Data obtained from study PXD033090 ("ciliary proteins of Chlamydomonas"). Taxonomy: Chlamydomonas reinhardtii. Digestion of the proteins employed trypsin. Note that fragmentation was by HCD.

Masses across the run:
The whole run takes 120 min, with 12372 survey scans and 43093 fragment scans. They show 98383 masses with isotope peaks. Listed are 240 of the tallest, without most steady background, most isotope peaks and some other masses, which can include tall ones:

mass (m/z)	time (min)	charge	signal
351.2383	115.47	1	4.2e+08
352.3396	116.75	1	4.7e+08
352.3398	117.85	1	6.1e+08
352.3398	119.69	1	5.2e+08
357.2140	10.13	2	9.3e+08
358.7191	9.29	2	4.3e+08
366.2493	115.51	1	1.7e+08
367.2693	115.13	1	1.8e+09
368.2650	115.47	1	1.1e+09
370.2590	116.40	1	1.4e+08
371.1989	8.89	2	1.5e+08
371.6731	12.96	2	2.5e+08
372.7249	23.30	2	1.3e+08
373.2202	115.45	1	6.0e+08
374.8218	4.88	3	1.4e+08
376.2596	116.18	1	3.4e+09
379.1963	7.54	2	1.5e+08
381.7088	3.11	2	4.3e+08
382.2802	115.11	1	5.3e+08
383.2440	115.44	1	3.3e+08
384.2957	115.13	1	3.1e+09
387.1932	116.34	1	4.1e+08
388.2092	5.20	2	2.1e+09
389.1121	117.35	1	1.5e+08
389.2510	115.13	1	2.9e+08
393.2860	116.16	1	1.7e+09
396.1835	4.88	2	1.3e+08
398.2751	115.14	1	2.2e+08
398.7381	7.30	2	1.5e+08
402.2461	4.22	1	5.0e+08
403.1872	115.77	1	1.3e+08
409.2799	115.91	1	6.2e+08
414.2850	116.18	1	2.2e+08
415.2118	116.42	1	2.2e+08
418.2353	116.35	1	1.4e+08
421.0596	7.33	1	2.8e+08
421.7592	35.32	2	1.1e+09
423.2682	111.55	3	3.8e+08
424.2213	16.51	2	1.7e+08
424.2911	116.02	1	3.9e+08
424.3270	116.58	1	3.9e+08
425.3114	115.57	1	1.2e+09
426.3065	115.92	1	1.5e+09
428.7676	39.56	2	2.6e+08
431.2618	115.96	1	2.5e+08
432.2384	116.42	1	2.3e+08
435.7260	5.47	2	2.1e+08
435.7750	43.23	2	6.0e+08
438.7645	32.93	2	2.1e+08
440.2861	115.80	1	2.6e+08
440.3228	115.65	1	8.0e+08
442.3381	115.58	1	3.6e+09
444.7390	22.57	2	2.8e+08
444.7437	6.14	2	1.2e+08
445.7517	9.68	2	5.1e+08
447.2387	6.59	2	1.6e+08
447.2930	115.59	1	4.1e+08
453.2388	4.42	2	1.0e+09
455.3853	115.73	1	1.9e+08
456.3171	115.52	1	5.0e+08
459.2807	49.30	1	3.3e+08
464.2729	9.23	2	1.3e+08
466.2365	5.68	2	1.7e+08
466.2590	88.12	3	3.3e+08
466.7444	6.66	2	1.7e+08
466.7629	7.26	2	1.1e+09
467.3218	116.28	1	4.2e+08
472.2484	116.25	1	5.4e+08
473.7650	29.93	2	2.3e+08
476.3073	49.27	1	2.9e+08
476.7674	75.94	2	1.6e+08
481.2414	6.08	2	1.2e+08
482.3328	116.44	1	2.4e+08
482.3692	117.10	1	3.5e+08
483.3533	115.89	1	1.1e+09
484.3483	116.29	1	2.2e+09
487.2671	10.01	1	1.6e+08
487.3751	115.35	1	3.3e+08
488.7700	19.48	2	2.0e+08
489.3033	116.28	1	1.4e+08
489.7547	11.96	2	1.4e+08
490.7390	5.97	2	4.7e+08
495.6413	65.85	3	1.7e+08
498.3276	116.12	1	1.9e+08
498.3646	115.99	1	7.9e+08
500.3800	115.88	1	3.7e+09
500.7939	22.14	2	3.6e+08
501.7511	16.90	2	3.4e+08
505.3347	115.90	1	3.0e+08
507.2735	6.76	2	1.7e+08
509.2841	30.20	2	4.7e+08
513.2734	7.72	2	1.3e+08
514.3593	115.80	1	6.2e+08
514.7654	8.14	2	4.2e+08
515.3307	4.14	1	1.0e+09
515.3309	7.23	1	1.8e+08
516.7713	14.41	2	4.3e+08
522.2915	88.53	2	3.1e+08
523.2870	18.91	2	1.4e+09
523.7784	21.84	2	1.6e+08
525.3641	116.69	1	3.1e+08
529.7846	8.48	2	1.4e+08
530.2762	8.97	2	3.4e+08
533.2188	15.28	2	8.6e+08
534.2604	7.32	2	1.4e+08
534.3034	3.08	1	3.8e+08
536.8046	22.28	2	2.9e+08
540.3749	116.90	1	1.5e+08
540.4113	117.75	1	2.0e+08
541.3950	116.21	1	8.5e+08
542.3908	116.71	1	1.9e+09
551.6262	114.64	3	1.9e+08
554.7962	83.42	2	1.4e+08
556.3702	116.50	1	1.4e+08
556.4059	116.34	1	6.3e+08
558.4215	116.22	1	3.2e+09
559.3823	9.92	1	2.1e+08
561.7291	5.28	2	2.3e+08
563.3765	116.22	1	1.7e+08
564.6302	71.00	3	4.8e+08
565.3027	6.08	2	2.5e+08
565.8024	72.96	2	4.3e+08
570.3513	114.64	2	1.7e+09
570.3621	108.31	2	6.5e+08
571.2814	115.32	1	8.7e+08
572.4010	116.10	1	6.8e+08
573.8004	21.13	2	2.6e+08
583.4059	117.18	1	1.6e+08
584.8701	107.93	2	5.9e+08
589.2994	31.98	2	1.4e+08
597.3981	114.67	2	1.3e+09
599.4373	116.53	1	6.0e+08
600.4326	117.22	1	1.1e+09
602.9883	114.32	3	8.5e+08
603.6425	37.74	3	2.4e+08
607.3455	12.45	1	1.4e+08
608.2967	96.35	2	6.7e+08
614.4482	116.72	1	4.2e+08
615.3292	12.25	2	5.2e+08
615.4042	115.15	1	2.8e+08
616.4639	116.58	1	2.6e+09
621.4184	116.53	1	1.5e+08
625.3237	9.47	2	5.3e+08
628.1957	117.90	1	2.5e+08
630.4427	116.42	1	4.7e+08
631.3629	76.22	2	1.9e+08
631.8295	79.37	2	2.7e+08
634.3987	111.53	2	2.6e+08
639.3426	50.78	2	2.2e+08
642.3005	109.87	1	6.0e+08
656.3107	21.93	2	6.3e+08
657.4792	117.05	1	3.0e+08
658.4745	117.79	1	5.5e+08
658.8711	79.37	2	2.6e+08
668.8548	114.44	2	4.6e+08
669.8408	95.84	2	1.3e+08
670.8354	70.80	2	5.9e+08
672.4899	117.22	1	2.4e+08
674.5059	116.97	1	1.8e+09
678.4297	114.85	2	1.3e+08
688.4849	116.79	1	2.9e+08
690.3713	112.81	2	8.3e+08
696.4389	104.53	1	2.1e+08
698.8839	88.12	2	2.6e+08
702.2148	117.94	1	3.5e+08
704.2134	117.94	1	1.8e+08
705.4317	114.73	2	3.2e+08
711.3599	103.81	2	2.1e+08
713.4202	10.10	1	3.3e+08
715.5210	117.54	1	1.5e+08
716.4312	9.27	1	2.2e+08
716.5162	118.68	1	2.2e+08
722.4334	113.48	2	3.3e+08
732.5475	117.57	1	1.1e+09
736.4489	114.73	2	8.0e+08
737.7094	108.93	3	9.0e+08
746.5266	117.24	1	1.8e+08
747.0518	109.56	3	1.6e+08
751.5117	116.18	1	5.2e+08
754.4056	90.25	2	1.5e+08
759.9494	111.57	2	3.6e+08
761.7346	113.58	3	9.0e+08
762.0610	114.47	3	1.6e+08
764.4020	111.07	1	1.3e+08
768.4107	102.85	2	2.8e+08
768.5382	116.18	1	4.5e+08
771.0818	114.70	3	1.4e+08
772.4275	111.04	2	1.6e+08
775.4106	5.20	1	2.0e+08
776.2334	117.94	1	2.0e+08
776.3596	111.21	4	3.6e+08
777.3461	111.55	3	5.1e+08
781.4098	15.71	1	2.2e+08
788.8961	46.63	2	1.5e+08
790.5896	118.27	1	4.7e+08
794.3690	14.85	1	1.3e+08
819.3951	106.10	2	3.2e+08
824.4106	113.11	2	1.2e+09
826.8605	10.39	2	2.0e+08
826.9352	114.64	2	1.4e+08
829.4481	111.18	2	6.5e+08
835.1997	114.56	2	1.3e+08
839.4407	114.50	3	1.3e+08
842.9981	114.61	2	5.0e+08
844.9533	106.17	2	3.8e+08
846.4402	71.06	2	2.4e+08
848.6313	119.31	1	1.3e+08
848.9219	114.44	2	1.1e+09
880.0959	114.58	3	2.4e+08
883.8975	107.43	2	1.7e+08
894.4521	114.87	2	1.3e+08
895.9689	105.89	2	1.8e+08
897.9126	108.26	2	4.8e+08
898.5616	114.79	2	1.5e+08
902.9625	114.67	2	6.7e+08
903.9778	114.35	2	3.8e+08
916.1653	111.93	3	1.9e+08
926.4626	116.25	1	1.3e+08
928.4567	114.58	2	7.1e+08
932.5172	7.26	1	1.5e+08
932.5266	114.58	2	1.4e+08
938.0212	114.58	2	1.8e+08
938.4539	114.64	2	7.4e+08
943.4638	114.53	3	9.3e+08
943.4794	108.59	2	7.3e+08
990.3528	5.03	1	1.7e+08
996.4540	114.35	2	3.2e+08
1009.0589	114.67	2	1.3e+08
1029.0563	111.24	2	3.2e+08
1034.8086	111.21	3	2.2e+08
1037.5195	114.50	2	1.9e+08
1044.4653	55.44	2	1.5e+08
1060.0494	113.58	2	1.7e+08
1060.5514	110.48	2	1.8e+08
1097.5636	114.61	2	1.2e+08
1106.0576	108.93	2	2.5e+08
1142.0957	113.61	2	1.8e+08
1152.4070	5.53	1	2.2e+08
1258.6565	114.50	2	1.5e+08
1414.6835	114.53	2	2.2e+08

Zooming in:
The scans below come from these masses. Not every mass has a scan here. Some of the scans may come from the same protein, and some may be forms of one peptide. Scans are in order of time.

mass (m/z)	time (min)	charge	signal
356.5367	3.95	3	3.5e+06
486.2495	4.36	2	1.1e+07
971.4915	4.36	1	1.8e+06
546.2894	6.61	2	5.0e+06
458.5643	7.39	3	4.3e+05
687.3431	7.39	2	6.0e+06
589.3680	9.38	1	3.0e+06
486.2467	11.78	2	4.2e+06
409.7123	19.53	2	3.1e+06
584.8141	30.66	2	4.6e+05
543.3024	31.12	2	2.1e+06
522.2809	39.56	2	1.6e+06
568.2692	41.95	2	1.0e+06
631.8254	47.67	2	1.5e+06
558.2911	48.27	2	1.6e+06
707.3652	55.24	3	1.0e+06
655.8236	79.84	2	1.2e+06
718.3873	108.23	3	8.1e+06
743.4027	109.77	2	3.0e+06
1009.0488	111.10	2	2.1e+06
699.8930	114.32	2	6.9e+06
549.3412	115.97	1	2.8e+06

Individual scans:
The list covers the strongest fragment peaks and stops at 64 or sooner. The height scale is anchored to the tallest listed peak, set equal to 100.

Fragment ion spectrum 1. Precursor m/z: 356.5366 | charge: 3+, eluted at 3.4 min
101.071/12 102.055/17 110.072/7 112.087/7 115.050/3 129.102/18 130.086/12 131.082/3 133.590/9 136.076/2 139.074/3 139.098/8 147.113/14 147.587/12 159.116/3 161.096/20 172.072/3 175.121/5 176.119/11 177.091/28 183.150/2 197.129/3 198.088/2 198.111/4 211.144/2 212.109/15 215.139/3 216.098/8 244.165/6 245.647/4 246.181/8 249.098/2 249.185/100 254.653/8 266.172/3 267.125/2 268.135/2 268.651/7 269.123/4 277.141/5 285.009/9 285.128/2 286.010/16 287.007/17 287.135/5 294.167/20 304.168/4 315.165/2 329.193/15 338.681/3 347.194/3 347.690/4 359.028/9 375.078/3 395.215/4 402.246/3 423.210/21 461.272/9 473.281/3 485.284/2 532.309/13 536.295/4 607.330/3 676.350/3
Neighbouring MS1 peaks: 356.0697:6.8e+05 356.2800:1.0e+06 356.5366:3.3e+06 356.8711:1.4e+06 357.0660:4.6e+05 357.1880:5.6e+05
Peptide: RHELASQVK [confident, 99%]
Ion assignments: [(101.071, "imm. Q"), (102.055, "imm. E"), (110.072, "imm. H"), (112.087, "imm. R-NH3"), (129.102, "y1-H2O"), (130.086, "y1-NH3"), (139.074, "b2-NH3++"), (147.113, "y1"), (147.587, "b2++"), (212.109, "b3++"), (246.181, "y2"), (266.172, "a2"), (268.651, "b4++"), (269.123, "int. ASQ-H2O"), (277.141, "b2-NH3"), (287.135, "int. ASQ"), (294.167, "b2"), (304.168, "b5++"), (315.165, "int. SQV"), (338.681, "b6-H2O++"), (395.215, "a3"), (423.210, "b3"), (461.272, "y4"), (532.309, "y5"), (536.295, "b4"), (607.330, "b5"), (676.350, "b6-H2O")]

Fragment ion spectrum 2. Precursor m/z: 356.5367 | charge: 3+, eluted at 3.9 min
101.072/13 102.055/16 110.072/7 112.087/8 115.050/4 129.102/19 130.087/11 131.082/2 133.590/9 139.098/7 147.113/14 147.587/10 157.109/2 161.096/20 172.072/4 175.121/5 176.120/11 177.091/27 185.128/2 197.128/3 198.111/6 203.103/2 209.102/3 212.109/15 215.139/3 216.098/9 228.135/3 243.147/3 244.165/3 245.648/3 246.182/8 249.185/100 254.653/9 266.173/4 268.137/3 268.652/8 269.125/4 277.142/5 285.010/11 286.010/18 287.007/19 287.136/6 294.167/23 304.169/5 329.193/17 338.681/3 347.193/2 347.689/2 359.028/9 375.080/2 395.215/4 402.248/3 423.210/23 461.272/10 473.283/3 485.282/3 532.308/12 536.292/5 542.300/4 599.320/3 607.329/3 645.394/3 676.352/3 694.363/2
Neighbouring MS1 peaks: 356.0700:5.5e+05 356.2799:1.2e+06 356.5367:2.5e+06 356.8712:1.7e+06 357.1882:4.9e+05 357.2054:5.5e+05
The same precursor as scan 1. Recurring here: that scan's b4, b4++, b5, b5++, y1, y2, y4 and y5.
Peptide: RHELASQVK [confident, 99%]
Ion assignments: [(101.072, "imm. Q"), (102.055, "imm. E"), (110.072, "imm. H"), (112.087, "imm. R-NH3"), (129.102, "y1-H2O"), (130.087, "y1-NH3"), (147.113, "y1"), (147.587, "b2++"), (203.103, "b3-H2O++"), (212.109, "b3++"), (246.182, "y2"), (266.173, "a2"), (268.652, "b4++"), (269.125, "int. ASQ-H2O"), (277.142, "b2-NH3"), (287.136, "int. ASQ"), (294.167, "b2"), (304.169, "b5++"), (338.681, "b6-H2O++"), (347.689, "b6++"), (395.215, "a3"), (423.210, "b3"), (461.272, "y4"), (532.308, "y5"), (536.292, "b4"), (607.329, "b5"), (645.394, "y6"), (676.352, "b6-H2O"), (694.363, "b6")]

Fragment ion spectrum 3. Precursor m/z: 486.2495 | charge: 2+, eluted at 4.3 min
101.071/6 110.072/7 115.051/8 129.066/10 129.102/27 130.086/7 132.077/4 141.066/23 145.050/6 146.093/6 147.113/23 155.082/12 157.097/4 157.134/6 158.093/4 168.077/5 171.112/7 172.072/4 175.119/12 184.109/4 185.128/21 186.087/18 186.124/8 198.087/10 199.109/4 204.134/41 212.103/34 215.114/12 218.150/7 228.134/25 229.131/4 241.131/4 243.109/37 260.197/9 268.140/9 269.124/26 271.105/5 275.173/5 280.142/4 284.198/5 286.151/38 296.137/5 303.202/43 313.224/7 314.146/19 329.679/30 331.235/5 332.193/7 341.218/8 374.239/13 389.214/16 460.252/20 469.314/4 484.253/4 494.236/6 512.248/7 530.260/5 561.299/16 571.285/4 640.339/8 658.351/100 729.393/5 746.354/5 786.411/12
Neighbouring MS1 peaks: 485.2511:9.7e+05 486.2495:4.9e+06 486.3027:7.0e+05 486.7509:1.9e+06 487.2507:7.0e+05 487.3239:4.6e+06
Peptide: GGAGAPTAGGGAK [confident, 99%]
Ion assignments: [(101.071, "int. GA-CO"), (115.051, "b2"), (129.066, "int. GA"), (129.102, "y1-H2O"), (130.086, "y1-NH3"), (147.113, "y1"), (158.093, "a3"), (168.077, "b3-H2O"), (171.112, "int. PT-CO"), (172.072, "int. GGG"), (186.087, "b3"), (199.109, "int. PT"), (215.114, "a4"), (218.150, "y2"), (243.109, "b4"), (275.173, "y3"), (286.151, "a5"), (296.137, "b5-H2O"), (314.146, "b5"), (329.679, "y8++"), (332.193, "y4"), (389.214, "y5"), (460.252, "y6"), (484.253, "a7"), (494.236, "b7-H2O"), (512.248, "b7"), (561.299, "y7"), (640.339, "y8-H2O"), (658.351, "y8"), (729.393, "y9"), (786.411, "y10")]

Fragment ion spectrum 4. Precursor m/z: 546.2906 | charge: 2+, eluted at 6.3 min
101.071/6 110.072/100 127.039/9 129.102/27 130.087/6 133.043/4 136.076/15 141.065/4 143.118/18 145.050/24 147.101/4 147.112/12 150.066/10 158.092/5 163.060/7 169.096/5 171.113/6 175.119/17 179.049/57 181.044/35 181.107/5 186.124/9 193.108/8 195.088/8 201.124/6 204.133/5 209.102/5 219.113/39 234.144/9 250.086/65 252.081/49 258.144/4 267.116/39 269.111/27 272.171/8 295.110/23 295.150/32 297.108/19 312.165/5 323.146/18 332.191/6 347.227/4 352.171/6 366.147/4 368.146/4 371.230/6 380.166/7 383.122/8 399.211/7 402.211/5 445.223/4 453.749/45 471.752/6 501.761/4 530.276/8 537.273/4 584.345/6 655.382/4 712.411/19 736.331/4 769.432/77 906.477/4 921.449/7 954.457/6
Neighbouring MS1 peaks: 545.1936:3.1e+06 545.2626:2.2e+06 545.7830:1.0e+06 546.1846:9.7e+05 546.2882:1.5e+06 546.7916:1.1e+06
Peptide: GGAHGGAGRPALA [confident, 99%]
Ion assignments: [(110.072, "imm. H"), (158.092, "a3"), (295.150, "a4"), (323.146, "b4"), (352.171, "b9-H2O++"), (371.230, "y4"), (380.166, "b5"), (445.223, "b11++"), (453.749, "y10++"), (501.761, "b12++"), (537.273, "p-H2O++"), (584.345, "y6"), (655.382, "y7"), (712.411, "y8"), (769.432, "y9"), (906.477, "y10")]

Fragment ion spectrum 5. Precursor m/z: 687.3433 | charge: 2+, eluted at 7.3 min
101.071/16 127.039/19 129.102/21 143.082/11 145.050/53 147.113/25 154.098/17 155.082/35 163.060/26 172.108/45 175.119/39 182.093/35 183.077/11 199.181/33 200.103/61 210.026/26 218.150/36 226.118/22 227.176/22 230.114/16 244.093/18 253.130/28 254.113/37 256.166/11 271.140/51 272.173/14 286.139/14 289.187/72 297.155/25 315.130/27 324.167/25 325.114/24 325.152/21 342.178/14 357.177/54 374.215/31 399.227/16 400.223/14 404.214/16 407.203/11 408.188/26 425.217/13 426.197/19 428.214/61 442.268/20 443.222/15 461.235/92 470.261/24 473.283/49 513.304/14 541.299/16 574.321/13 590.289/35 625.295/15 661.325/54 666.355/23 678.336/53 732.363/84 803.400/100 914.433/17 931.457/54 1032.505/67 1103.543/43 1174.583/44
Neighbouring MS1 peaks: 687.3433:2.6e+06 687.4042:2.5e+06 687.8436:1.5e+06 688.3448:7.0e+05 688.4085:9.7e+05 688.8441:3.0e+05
Peptide: QAAATQAAASEGAAR [confident, 99%]
Ion assignments: [(101.071, "a1"), (143.082, "int. AA"), (172.108, "a2"), (175.119, "y1"), (182.093, "b2-H2O"), (183.077, "b2-NH3"), (200.103, "b2"), (230.114, "int. TQ"), (253.130, "b3-H2O"), (254.113, "b3-NH3"), (271.140, "b3"), (324.167, "b4-H2O"), (325.152, "b4-NH3"), (342.178, "b4"), (374.215, "y4"), (425.217, "b5-H2O"), (426.197, "b5-NH3"), (443.222, "b5"), (590.289, "y6"), (625.295, "b7-NH3"), (661.325, "y7"), (678.336, "p-H2O++"), (732.363, "y8"), (803.400, "y9"), (914.433, "y10-NH3"), (931.457, "y10"), (1032.505, "y11"), (1103.543, "y12"), (1174.583, "y13")]

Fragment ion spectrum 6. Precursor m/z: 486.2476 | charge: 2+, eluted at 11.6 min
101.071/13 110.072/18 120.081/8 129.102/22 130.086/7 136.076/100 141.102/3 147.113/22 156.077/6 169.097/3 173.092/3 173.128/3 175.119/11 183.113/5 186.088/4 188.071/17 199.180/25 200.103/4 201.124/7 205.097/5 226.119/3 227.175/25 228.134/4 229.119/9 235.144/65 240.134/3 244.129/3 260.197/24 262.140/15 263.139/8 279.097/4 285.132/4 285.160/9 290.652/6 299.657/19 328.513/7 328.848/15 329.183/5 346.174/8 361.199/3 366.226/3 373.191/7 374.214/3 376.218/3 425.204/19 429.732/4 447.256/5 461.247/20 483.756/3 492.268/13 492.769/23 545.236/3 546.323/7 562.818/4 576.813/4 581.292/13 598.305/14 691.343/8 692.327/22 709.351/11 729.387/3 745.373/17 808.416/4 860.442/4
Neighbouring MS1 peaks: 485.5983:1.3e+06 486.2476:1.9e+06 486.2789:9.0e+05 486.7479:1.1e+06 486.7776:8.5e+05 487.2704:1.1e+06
Peptide: YVQGVYDK [confident, 99%]
Ion assignments: [(101.071, "imm. Q"), (129.102, "y1-H2O"), (130.086, "y1-NH3"), (136.076, "imm. Y"), (147.113, "y1"), (186.088, "int. QG"), (228.134, "int. VQ"), (235.144, "a2"), (244.129, "y2-H2O"), (262.140, "y2"), (263.139, "b2"), (279.097, "int. YD"), (346.174, "y6-H2O++"), (373.191, "b3-H2O"), (425.204, "y3"), (581.292, "y5"), (691.343, "y6-H2O"), (709.351, "y6"), (808.416, "y7")]

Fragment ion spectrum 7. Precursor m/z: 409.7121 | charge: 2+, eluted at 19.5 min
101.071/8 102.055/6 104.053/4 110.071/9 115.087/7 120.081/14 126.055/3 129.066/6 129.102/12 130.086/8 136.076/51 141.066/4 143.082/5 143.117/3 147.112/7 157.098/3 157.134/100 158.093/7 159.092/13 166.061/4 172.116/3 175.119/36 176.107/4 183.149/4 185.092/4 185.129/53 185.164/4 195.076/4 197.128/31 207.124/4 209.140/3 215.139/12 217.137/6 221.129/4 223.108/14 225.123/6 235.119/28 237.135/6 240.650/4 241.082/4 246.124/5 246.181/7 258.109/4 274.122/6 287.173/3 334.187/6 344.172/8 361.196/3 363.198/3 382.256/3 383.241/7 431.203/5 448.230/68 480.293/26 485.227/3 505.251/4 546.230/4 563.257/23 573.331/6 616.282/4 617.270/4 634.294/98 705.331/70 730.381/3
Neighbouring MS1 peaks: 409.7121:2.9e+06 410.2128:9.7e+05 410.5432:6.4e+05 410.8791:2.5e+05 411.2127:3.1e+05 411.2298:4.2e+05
Peptide: LAADSWR [confident, 99%]
Ion assignments: [(115.087, "int. AA-CO"), (143.082, "int. AA"), (157.134, "a2"), (158.093, "y1-NH3"), (159.092, "imm. W"), (175.119, "y1"), (185.129, "b2"), (258.109, "int. AAD"), (344.172, "y2-NH3"), (361.196, "y2"), (431.203, "y3-NH3"), (448.230, "y3"), (546.230, "y4-NH3"), (563.257, "y4"), (616.282, "y5-H2O"), (617.270, "y5-NH3"), (634.294, "y5"), (705.331, "y6")]

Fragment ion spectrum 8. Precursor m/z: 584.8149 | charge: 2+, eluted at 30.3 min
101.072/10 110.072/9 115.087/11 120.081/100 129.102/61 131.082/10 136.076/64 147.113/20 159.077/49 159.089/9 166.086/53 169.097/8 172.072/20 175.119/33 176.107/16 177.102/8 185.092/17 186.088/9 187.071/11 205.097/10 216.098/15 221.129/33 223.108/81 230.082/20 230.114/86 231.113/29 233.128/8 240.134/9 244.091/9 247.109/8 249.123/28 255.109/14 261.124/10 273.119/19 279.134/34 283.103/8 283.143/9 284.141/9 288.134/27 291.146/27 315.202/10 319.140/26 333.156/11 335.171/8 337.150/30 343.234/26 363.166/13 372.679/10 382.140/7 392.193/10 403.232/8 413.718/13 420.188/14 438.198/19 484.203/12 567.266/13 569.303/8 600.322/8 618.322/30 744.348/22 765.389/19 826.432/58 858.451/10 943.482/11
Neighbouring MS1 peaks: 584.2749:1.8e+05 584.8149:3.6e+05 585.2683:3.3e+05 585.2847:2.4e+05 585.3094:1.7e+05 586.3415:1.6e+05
Peptide: TGALPEGAEPVK [confident, 98%]
Ion assignments: [(129.102, "y1-H2O"), (131.082, "a2"), (147.113, "y1"), (159.077, "b2"), (230.114, "b3"), (343.234, "y3"), (413.718, "y8++"), (826.432, "y8")]

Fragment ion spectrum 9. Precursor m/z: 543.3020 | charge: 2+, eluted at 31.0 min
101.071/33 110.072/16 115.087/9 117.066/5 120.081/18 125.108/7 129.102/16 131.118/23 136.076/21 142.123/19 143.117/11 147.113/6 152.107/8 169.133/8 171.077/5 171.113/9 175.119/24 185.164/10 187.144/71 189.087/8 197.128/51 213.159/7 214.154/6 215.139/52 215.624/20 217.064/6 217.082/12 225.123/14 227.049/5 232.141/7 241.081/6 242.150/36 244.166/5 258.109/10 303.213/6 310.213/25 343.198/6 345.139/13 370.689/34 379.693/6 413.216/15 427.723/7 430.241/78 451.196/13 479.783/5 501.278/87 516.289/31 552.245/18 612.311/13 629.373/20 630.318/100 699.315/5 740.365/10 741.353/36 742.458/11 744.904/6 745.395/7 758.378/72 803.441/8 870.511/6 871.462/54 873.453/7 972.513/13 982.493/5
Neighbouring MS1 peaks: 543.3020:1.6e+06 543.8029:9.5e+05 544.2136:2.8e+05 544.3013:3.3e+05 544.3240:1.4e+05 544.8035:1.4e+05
Peptide: LTLQEAPTGR [confident, 99%]
Ion assignments: [(101.071, "imm. Q"), (175.119, "y1"), (187.144, "a2"), (197.128, "b2-H2O"), (214.154, "int. LQ-CO"), (215.139, "b2"), (232.141, "y2"), (242.150, "int. LQ"), (258.109, "int. QE"), (310.213, "b3-H2O"), (343.198, "int. TLQ"), (370.689, "y7-H2O++"), (379.693, "y7++"), (413.216, "y4-NH3"), (427.723, "y8-NH3++"), (430.241, "y4"), (501.278, "y5"), (612.311, "y6-H2O"), (630.318, "y6"), (740.365, "y7-H2O"), (741.353, "y7-NH3"), (758.378, "y7"), (871.462, "y8"), (972.513, "y9")]

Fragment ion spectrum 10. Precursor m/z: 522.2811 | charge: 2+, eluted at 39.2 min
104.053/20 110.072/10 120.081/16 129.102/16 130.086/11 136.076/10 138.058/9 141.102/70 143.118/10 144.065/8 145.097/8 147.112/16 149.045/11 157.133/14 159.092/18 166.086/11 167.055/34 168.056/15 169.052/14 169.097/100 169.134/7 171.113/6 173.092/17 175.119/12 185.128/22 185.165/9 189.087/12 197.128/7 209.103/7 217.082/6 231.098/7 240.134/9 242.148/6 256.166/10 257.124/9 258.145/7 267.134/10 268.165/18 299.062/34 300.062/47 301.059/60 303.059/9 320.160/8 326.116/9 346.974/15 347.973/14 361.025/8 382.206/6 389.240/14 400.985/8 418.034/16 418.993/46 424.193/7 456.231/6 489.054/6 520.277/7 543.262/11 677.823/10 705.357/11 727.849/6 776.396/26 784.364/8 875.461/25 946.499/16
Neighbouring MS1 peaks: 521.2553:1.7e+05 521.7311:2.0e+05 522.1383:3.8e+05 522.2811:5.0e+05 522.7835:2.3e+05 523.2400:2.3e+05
Peptide: PAVAANMLEK [confident, 99%]
Ion assignments: [(104.053, "imm. M"), (129.102, "y1-H2O"), (130.086, "y1-NH3"), (141.102, "a2"), (147.112, "y1"), (169.097, "b2"), (242.148, "int. AVA"), (257.124, "int. AAN"), (258.145, "y2-H2O"), (268.165, "b3"), (389.240, "y3"), (520.277, "y4"), (705.357, "y6"), (776.396, "y7"), (875.461, "y8"), (946.499, "y9")]

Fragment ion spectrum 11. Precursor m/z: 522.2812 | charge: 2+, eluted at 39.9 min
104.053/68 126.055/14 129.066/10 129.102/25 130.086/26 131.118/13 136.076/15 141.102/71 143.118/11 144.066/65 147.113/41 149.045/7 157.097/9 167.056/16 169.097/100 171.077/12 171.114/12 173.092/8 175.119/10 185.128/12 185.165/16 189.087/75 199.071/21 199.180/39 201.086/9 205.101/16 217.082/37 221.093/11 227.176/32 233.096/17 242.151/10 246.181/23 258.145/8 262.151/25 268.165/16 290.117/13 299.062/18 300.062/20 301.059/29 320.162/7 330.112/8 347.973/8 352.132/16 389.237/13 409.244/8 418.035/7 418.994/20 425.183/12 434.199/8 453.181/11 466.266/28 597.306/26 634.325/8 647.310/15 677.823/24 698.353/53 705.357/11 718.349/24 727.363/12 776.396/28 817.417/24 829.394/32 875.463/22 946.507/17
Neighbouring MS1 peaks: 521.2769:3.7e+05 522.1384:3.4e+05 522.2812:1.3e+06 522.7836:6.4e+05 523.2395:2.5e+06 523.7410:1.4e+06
Same precursor as scan 10. Shared peaks include scan 10's b2, b3, y1, y3, y6, y7, y8 and y9.
Peptide: PAVAANMLEK [confident, 99%]
Ion assignments: [(104.053, "imm. M"), (129.102, "y1-H2O"), (130.086, "y1-NH3"), (141.102, "a2"), (147.113, "y1"), (169.097, "b2"), (242.151, "int. AVA"), (258.145, "y2-H2O"), (268.165, "b3"), (389.237, "y3"), (634.325, "y5"), (705.357, "y6"), (776.396, "y7"), (875.463, "y8"), (946.507, "y9")]

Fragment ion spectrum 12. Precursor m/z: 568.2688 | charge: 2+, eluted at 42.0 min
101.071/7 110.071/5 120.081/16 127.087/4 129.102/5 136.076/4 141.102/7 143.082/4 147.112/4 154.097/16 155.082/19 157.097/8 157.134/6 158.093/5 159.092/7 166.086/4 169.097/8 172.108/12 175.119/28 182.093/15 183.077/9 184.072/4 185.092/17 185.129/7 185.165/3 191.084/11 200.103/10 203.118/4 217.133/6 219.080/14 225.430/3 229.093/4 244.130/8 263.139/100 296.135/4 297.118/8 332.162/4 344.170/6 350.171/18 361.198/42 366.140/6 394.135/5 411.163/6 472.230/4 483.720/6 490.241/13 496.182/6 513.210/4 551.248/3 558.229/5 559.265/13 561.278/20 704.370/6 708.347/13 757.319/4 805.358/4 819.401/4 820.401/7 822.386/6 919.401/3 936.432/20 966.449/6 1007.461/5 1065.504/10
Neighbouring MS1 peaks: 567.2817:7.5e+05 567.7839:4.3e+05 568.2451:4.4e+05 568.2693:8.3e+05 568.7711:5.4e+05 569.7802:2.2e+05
Peptide: QANNFAEWR [confident, 99%]
Ion assignments: [(101.071, "a1"), (120.081, "imm. F"), (158.093, "y1-NH3"), (159.092, "imm. W"), (172.108, "a2"), (175.119, "y1"), (182.093, "b2-H2O"), (183.077, "b2-NH3"), (200.103, "b2"), (229.093, "int. NN"), (296.135, "b3-H2O"), (297.118, "b3-NH3"), (344.170, "y2-NH3"), (361.198, "y2"), (411.163, "b4-NH3"), (472.230, "y3-H2O"), (490.241, "y3"), (558.229, "b5-NH3"), (559.265, "p-H2O++"), (561.278, "y4"), (708.347, "y5"), (757.319, "b7-H2O"), (805.358, "y6-NH3"), (822.386, "y6"), (919.401, "y7-NH3"), (936.432, "y7"), (1007.461, "y8")]

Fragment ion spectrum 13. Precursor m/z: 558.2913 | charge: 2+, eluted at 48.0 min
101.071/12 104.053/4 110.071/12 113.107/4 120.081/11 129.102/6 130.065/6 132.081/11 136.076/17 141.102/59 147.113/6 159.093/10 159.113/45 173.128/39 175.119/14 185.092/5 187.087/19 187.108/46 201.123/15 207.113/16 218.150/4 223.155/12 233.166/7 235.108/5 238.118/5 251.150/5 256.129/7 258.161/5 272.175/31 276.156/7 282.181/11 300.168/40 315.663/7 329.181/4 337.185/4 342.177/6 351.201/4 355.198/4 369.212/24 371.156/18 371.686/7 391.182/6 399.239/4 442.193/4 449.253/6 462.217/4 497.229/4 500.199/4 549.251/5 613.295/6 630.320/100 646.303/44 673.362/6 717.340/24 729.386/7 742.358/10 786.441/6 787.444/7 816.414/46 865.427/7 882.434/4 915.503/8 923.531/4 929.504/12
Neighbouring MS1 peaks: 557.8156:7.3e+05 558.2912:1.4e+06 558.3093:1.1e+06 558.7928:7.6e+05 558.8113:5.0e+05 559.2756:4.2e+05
Peptide: LWVAPSADEK [confident, 99%]
Ion assignments: [(129.102, "y1-H2O"), (147.113, "y1"), (159.093, "imm. W"), (238.118, "int. APS-H2O"), (256.129, "int. APS"), (272.175, "a2"), (276.156, "y2"), (300.168, "b2"), (355.198, "int. VAPS"), (371.156, "int. PSAD"), (391.182, "y3"), (399.239, "b3"), (462.217, "y4"), (500.199, "int. PSADE"), (549.251, "y5"), (646.303, "y6"), (717.340, "y7"), (816.414, "y8")]

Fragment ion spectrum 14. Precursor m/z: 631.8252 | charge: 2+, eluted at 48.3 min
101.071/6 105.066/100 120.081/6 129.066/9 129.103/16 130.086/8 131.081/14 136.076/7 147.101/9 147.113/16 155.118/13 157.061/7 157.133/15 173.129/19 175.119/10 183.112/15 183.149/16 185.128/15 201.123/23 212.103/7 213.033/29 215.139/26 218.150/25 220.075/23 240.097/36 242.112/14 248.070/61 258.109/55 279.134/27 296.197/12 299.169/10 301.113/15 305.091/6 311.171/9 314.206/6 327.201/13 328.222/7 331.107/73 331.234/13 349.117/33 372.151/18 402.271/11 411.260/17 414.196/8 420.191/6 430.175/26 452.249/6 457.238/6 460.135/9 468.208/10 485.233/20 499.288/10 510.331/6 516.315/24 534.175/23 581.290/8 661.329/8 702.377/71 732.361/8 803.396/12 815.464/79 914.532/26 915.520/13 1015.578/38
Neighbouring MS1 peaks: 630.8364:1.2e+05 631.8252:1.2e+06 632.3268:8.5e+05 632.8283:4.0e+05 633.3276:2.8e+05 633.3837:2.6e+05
Peptide: SC[Carbamidomethyl]TVLADNALAK [confident, 99%]
Ion assignments: [(129.103, "y1-H2O"), (130.086, "y1-NH3"), (147.113, "y1"), (157.133, "int. LA-CO"), (185.128, "int. LA"), (201.123, "y2-NH3"), (218.150, "y2"), (220.075, "a2"), (248.070, "b2"), (299.169, "int. NAL"), (301.113, "int. ADN"), (314.206, "y3-NH3"), (331.107, "b3-H2O"), (331.234, "y3"), (349.117, "b3"), (372.151, "int. ADNA"), (402.271, "y4"), (414.196, "int. LADN"), (430.175, "b4-H2O"), (499.288, "y5-NH3"), (516.315, "y5"), (702.377, "y7"), (815.464, "y8"), (914.532, "y9"), (1015.578, "y10")]

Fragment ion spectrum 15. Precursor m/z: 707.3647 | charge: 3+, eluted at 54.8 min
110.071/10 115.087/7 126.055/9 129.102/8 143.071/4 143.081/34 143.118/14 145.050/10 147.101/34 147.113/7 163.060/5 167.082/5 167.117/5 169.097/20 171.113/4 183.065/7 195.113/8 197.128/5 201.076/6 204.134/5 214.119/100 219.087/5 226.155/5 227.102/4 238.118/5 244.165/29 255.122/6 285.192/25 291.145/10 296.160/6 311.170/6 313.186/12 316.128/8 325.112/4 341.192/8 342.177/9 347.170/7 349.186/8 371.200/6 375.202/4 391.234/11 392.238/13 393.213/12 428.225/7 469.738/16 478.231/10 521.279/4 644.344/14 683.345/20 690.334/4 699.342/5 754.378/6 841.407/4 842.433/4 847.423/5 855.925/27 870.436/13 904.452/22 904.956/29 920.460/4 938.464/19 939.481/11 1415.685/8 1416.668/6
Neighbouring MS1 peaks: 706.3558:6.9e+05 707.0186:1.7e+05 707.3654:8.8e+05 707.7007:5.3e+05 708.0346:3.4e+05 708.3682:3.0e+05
Peptide: AAAVPPPTPPGPEPSAPSASHGK [confident, 99%]
Ion assignments: [(110.071, "imm. H"), (115.087, "a2"), (129.102, "y1-H2O"), (143.081, "b2"), (143.118, "int. AV-CO"), (147.113, "y1"), (167.117, "int. PP-CO"), (169.097, "int. AP"), (171.113, "int. AV"), (195.113, "int. PP"), (197.128, "int. VP"), (204.134, "y2"), (214.119, "b3"), (227.102, "int. PE"), (285.192, "a4"), (296.160, "int. PPT"), (313.186, "b4"), (341.192, "y3"), (342.177, "y7++"), (349.186, "int. PPGP"), (391.234, "int. VPPP"), (393.213, "int. PPPT"), (428.225, "y4"), (469.738, "y10++"), (478.231, "int. PPGPE"), (683.345, "y7"), (699.342, "y15-H2O++"), (754.378, "y8"), (841.407, "y9"), (855.925, "y18++"), (904.452, "y19++"), (904.956, "y19++ isotope"), (920.460, "y10-H2O"), (938.464, "y10"), (1415.685, "y15")]

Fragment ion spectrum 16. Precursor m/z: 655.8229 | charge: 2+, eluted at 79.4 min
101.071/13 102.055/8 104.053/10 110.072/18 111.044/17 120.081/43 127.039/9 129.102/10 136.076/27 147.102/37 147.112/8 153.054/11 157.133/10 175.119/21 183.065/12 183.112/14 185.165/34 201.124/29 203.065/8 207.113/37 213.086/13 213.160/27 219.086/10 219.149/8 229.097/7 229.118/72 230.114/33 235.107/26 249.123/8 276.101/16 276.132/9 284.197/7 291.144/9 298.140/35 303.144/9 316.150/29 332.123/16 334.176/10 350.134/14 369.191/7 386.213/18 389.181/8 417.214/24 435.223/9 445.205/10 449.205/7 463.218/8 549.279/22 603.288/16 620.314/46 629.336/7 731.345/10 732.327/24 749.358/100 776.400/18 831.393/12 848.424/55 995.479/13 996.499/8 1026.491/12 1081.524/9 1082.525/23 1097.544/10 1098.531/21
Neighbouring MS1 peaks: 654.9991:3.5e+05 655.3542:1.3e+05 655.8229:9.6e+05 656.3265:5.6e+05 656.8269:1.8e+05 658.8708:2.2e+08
Peptide: LDSFVEAYRPN [confident, 99%]
Ion assignments: [(102.055, "imm. E"), (120.081, "imm. F"), (136.076, "imm. Y"), (201.124, "a2"), (203.065, "int. DS"), (207.113, "int. SF-CO"), (213.086, "y2-NH3"), (229.118, "b2"), (230.114, "y2"), (235.107, "int. SF"), (298.140, "b3-H2O"), (316.150, "b3"), (332.123, "int. DSF-H2O"), (334.176, "int. SFV"), (350.134, "int. DSF"), (369.191, "y3-NH3"), (386.213, "y3"), (435.223, "a4"), (445.205, "b4-H2O"), (449.205, "int. DSFV"), (463.218, "b4"), (549.279, "y4"), (603.288, "y5-NH3"), (620.314, "y5"), (731.345, "y6-H2O"), (732.327, "y6-NH3"), (749.358, "y6"), (831.393, "y7-NH3"), (848.424, "y7"), (1081.524, "b9"), (1082.525, "y9")]

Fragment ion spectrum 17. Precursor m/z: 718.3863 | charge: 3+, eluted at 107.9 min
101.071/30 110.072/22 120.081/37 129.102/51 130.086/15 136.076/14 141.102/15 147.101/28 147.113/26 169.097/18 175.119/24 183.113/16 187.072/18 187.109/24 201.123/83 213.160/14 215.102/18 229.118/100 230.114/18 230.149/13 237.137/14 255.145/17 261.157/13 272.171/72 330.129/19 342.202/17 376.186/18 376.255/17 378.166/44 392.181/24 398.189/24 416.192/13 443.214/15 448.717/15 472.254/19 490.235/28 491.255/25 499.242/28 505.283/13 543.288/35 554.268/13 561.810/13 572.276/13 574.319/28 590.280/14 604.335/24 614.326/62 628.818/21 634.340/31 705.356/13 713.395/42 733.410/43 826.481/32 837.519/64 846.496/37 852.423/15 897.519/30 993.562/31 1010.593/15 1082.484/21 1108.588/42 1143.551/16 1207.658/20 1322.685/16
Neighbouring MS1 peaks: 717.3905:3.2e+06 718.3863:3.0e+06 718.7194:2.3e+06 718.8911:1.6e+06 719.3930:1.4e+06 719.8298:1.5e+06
Peptide: HVITC[Carbamidomethyl]TTTTQLALVAAAEPR [confident, 99%]
Ion assignments: [(101.071, "imm. Q"), (110.072, "imm. H"), (175.119, "y1"), (237.137, "b2"), (255.145, "y2-NH3"), (272.171, "y2"), (398.189, "b7-H2O++"), (448.717, "b8-H2O++"), (472.254, "y4"), (499.242, "b9-H2O++"), (543.288, "y5"), (572.276, "b10++"), (614.326, "y6"), (628.818, "b11++"), (713.395, "y7"), (826.481, "y8"), (897.519, "y9"), (993.562, "y10-NH3"), (1010.593, "y10"), (1143.551, "b10")]

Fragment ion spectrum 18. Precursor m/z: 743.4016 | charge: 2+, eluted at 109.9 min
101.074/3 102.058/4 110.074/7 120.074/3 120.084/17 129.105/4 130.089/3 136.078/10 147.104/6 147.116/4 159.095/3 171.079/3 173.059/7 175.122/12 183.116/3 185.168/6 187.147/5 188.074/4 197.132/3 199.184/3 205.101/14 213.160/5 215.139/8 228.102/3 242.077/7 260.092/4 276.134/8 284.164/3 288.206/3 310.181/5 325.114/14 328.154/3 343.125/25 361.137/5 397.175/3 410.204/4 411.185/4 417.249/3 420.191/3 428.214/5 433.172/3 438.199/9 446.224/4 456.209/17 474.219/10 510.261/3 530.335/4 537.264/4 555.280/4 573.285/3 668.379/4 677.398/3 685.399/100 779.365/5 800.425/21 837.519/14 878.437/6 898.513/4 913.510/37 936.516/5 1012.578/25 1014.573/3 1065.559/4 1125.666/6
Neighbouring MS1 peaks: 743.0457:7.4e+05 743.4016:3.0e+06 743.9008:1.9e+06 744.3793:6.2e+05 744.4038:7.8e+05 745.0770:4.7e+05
Peptide: DGSTLVLDPTAQLR [confident, 99%]
Ion assignments: [(173.059, "b2"), (175.122, "y1"), (213.160, "int. LV"), (215.139, "int. TL"), (242.077, "b3-H2O"), (260.092, "b3"), (288.206, "y2"), (343.125, "b4-H2O"), (361.137, "b4"), (446.224, "a5"), (456.209, "b5-H2O"), (474.219, "b5"), (555.280, "b6-H2O"), (573.285, "b6"), (668.379, "y6-NH3"), (685.399, "y6"), (800.425, "y7"), (913.510, "y8"), (1012.578, "y9"), (1125.666, "y10")]

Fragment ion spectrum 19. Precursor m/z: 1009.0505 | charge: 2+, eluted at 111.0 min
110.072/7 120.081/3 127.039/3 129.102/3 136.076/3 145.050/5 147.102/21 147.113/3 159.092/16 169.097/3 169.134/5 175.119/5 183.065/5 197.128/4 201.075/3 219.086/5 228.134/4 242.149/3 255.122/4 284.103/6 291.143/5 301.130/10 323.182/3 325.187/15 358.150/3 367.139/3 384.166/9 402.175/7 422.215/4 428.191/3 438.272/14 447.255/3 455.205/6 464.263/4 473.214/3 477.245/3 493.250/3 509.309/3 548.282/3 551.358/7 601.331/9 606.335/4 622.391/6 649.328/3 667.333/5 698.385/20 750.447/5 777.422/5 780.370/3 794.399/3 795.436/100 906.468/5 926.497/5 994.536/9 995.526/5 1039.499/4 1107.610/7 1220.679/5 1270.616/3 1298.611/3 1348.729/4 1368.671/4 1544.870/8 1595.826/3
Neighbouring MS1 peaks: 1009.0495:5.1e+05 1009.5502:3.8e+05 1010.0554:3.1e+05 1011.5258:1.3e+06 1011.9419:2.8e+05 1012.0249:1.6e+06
Peptide: WNTAPVQLIAQPPPGGAATK [confident, 99%]
Ion assignments: [(129.102, "y1-H2O"), (147.113, "y1"), (159.092, "imm. W"), (169.097, "int. AP"), (169.134, "int. PV-CO"), (197.128, "int. PV"), (228.134, "int. VQ"), (242.149, "int. QL"), (284.103, "b2-NH3"), (301.130, "b2"), (325.187, "int. PVQ"), (384.166, "b3-H2O"), (402.175, "b3"), (438.272, "int. PVQL"), (447.255, "y5"), (455.205, "b4-H2O"), (473.214, "b4"), (477.245, "int. PPPGGA"), (551.358, "int. PVQLI"), (601.331, "y7"), (622.391, "int. PVQLIA"), (698.385, "y8"), (777.422, "y9-H2O"), (780.370, "b7-NH3"), (795.436, "y9"), (906.468, "y10-NH3"), (994.536, "y11"), (1107.610, "y12"), (1544.870, "y16")]

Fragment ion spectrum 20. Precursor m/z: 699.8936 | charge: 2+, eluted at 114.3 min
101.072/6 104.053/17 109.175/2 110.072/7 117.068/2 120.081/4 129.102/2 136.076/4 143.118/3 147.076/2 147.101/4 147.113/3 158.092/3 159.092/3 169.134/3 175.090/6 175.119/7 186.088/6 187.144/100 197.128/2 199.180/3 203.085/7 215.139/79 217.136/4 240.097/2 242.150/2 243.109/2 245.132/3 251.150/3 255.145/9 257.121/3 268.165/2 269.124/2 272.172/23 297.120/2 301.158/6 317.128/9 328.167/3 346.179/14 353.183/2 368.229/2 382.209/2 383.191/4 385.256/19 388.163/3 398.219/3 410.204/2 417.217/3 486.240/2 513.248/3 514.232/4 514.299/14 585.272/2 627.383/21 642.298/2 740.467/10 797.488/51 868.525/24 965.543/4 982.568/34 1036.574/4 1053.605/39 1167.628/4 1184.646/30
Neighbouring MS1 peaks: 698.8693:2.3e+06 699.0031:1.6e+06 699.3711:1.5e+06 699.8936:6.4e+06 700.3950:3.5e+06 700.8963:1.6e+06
Peptide: TLMANAGLLELPR [confident, 99%]
Ion assignments: [(104.053, "imm. M"), (158.092, "y1-NH3"), (175.090, "int. MA-CO"), (175.119, "y1"), (186.088, "int. AN"), (187.144, "a2"), (197.128, "b2-H2O"), (203.085, "int. MA"), (215.139, "b2"), (217.136, "int. LM-CO"), (242.150, "int. AGL"), (243.109, "int. NAG"), (245.132, "int. LM"), (255.145, "y2-NH3"), (272.172, "y2"), (317.128, "int. MAN"), (328.167, "b3-H2O"), (346.179, "b3"), (368.229, "y3-NH3"), (385.256, "y3"), (388.163, "int. MANA"), (417.217, "b4"), (513.248, "b5-H2O"), (514.232, "b5-NH3"), (514.299, "y4"), (585.272, "b6-NH3"), (627.383, "y5"), (642.298, "b7-NH3"), (740.467, "y6"), (797.488, "y7"), (868.525, "y8"), (965.543, "y9-NH3"), (982.568, "y9"), (1036.574, "y10-NH3"), (1053.605, "y10"), (1167.628, "y11-NH3"), (1184.646, "y11")]

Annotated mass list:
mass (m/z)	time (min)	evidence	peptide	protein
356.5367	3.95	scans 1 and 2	RHELASQVK	adenylate kinase (A0A2K3D425)
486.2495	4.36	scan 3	GGAGAPTAGGGAK	adenylate kinase (A0A2K3D425)
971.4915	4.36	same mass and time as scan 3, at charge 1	GGAGAPTAGGGAK	adenylate kinase (A0A2K3D425)
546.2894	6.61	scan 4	GGAHGGAGRPALA	adenylate kinase (A0A2K3D425)
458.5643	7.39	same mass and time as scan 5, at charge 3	QAAATQAAASEGAAR	adenylate kinase (A0A2K3D425)
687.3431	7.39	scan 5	QAAATQAAASEGAAR	adenylate kinase (A0A2K3D425)
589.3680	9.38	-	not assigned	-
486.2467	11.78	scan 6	YVQGVYDK	adenylate kinase (A0A2K3D425)
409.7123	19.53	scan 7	LAADSWR	adenylate kinase (A0A2K3D425)
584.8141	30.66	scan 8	TGALPEGAEPVK	adenylate kinase (A0A2K3D425)
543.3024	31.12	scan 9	LTLQEAPTGR	adenylate kinase (A0A2K3D425)
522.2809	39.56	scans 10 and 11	PAVAANMLEK	adenylate kinase (A0A2K3D425)
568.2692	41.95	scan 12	QANNFAEWR	adenylate kinase (A0A2K3D425)
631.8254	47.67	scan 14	SC[Carbamidomethyl]TVLADNALAK	adenylate kinase (A0A2K3D425)
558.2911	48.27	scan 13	LWVAPSADEK	adenylate kinase (A0A2K3D425)
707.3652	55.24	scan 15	AAAVPPPTPPGPEPSAPSASHGK	adenylate kinase (A0A2K3D425)
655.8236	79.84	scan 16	LDSFVEAYRPN	adenylate kinase (A0A2K3D425)
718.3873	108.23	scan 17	HVITC[Carbamidomethyl]TTTTQLALVAAAEPR	adenylate kinase (A0A2K3D425)
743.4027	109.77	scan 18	DGSTLVLDPTAQLR	adenylate kinase (A0A2K3D425)
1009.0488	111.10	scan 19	WNTAPVQLIAQPPPGGAATK	adenylate kinase (A0A2K3D425)
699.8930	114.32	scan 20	TLMANAGLLELPR	adenylate kinase (A0A2K3D425)
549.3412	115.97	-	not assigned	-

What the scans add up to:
- Scans 1, 2, 3, 4, 5, 6, 7, 8, 9, 10, 11, 12, 13, 14, 15, 16, 17, 18, 19 and 20: 18 peptides of adenylate kinase (CHLRE_12g519950v5, A0A2K3D425). These scans cover residues 1917-1923, 1956-1968, 2136-2146, 2154-2173, 2178-2187, 2273-2284, 2287-2336, 2339-2351, 2358-2367, 2401-2414, 2438-2452, 2474-2482 and 2496-2540 of its 2540 residues.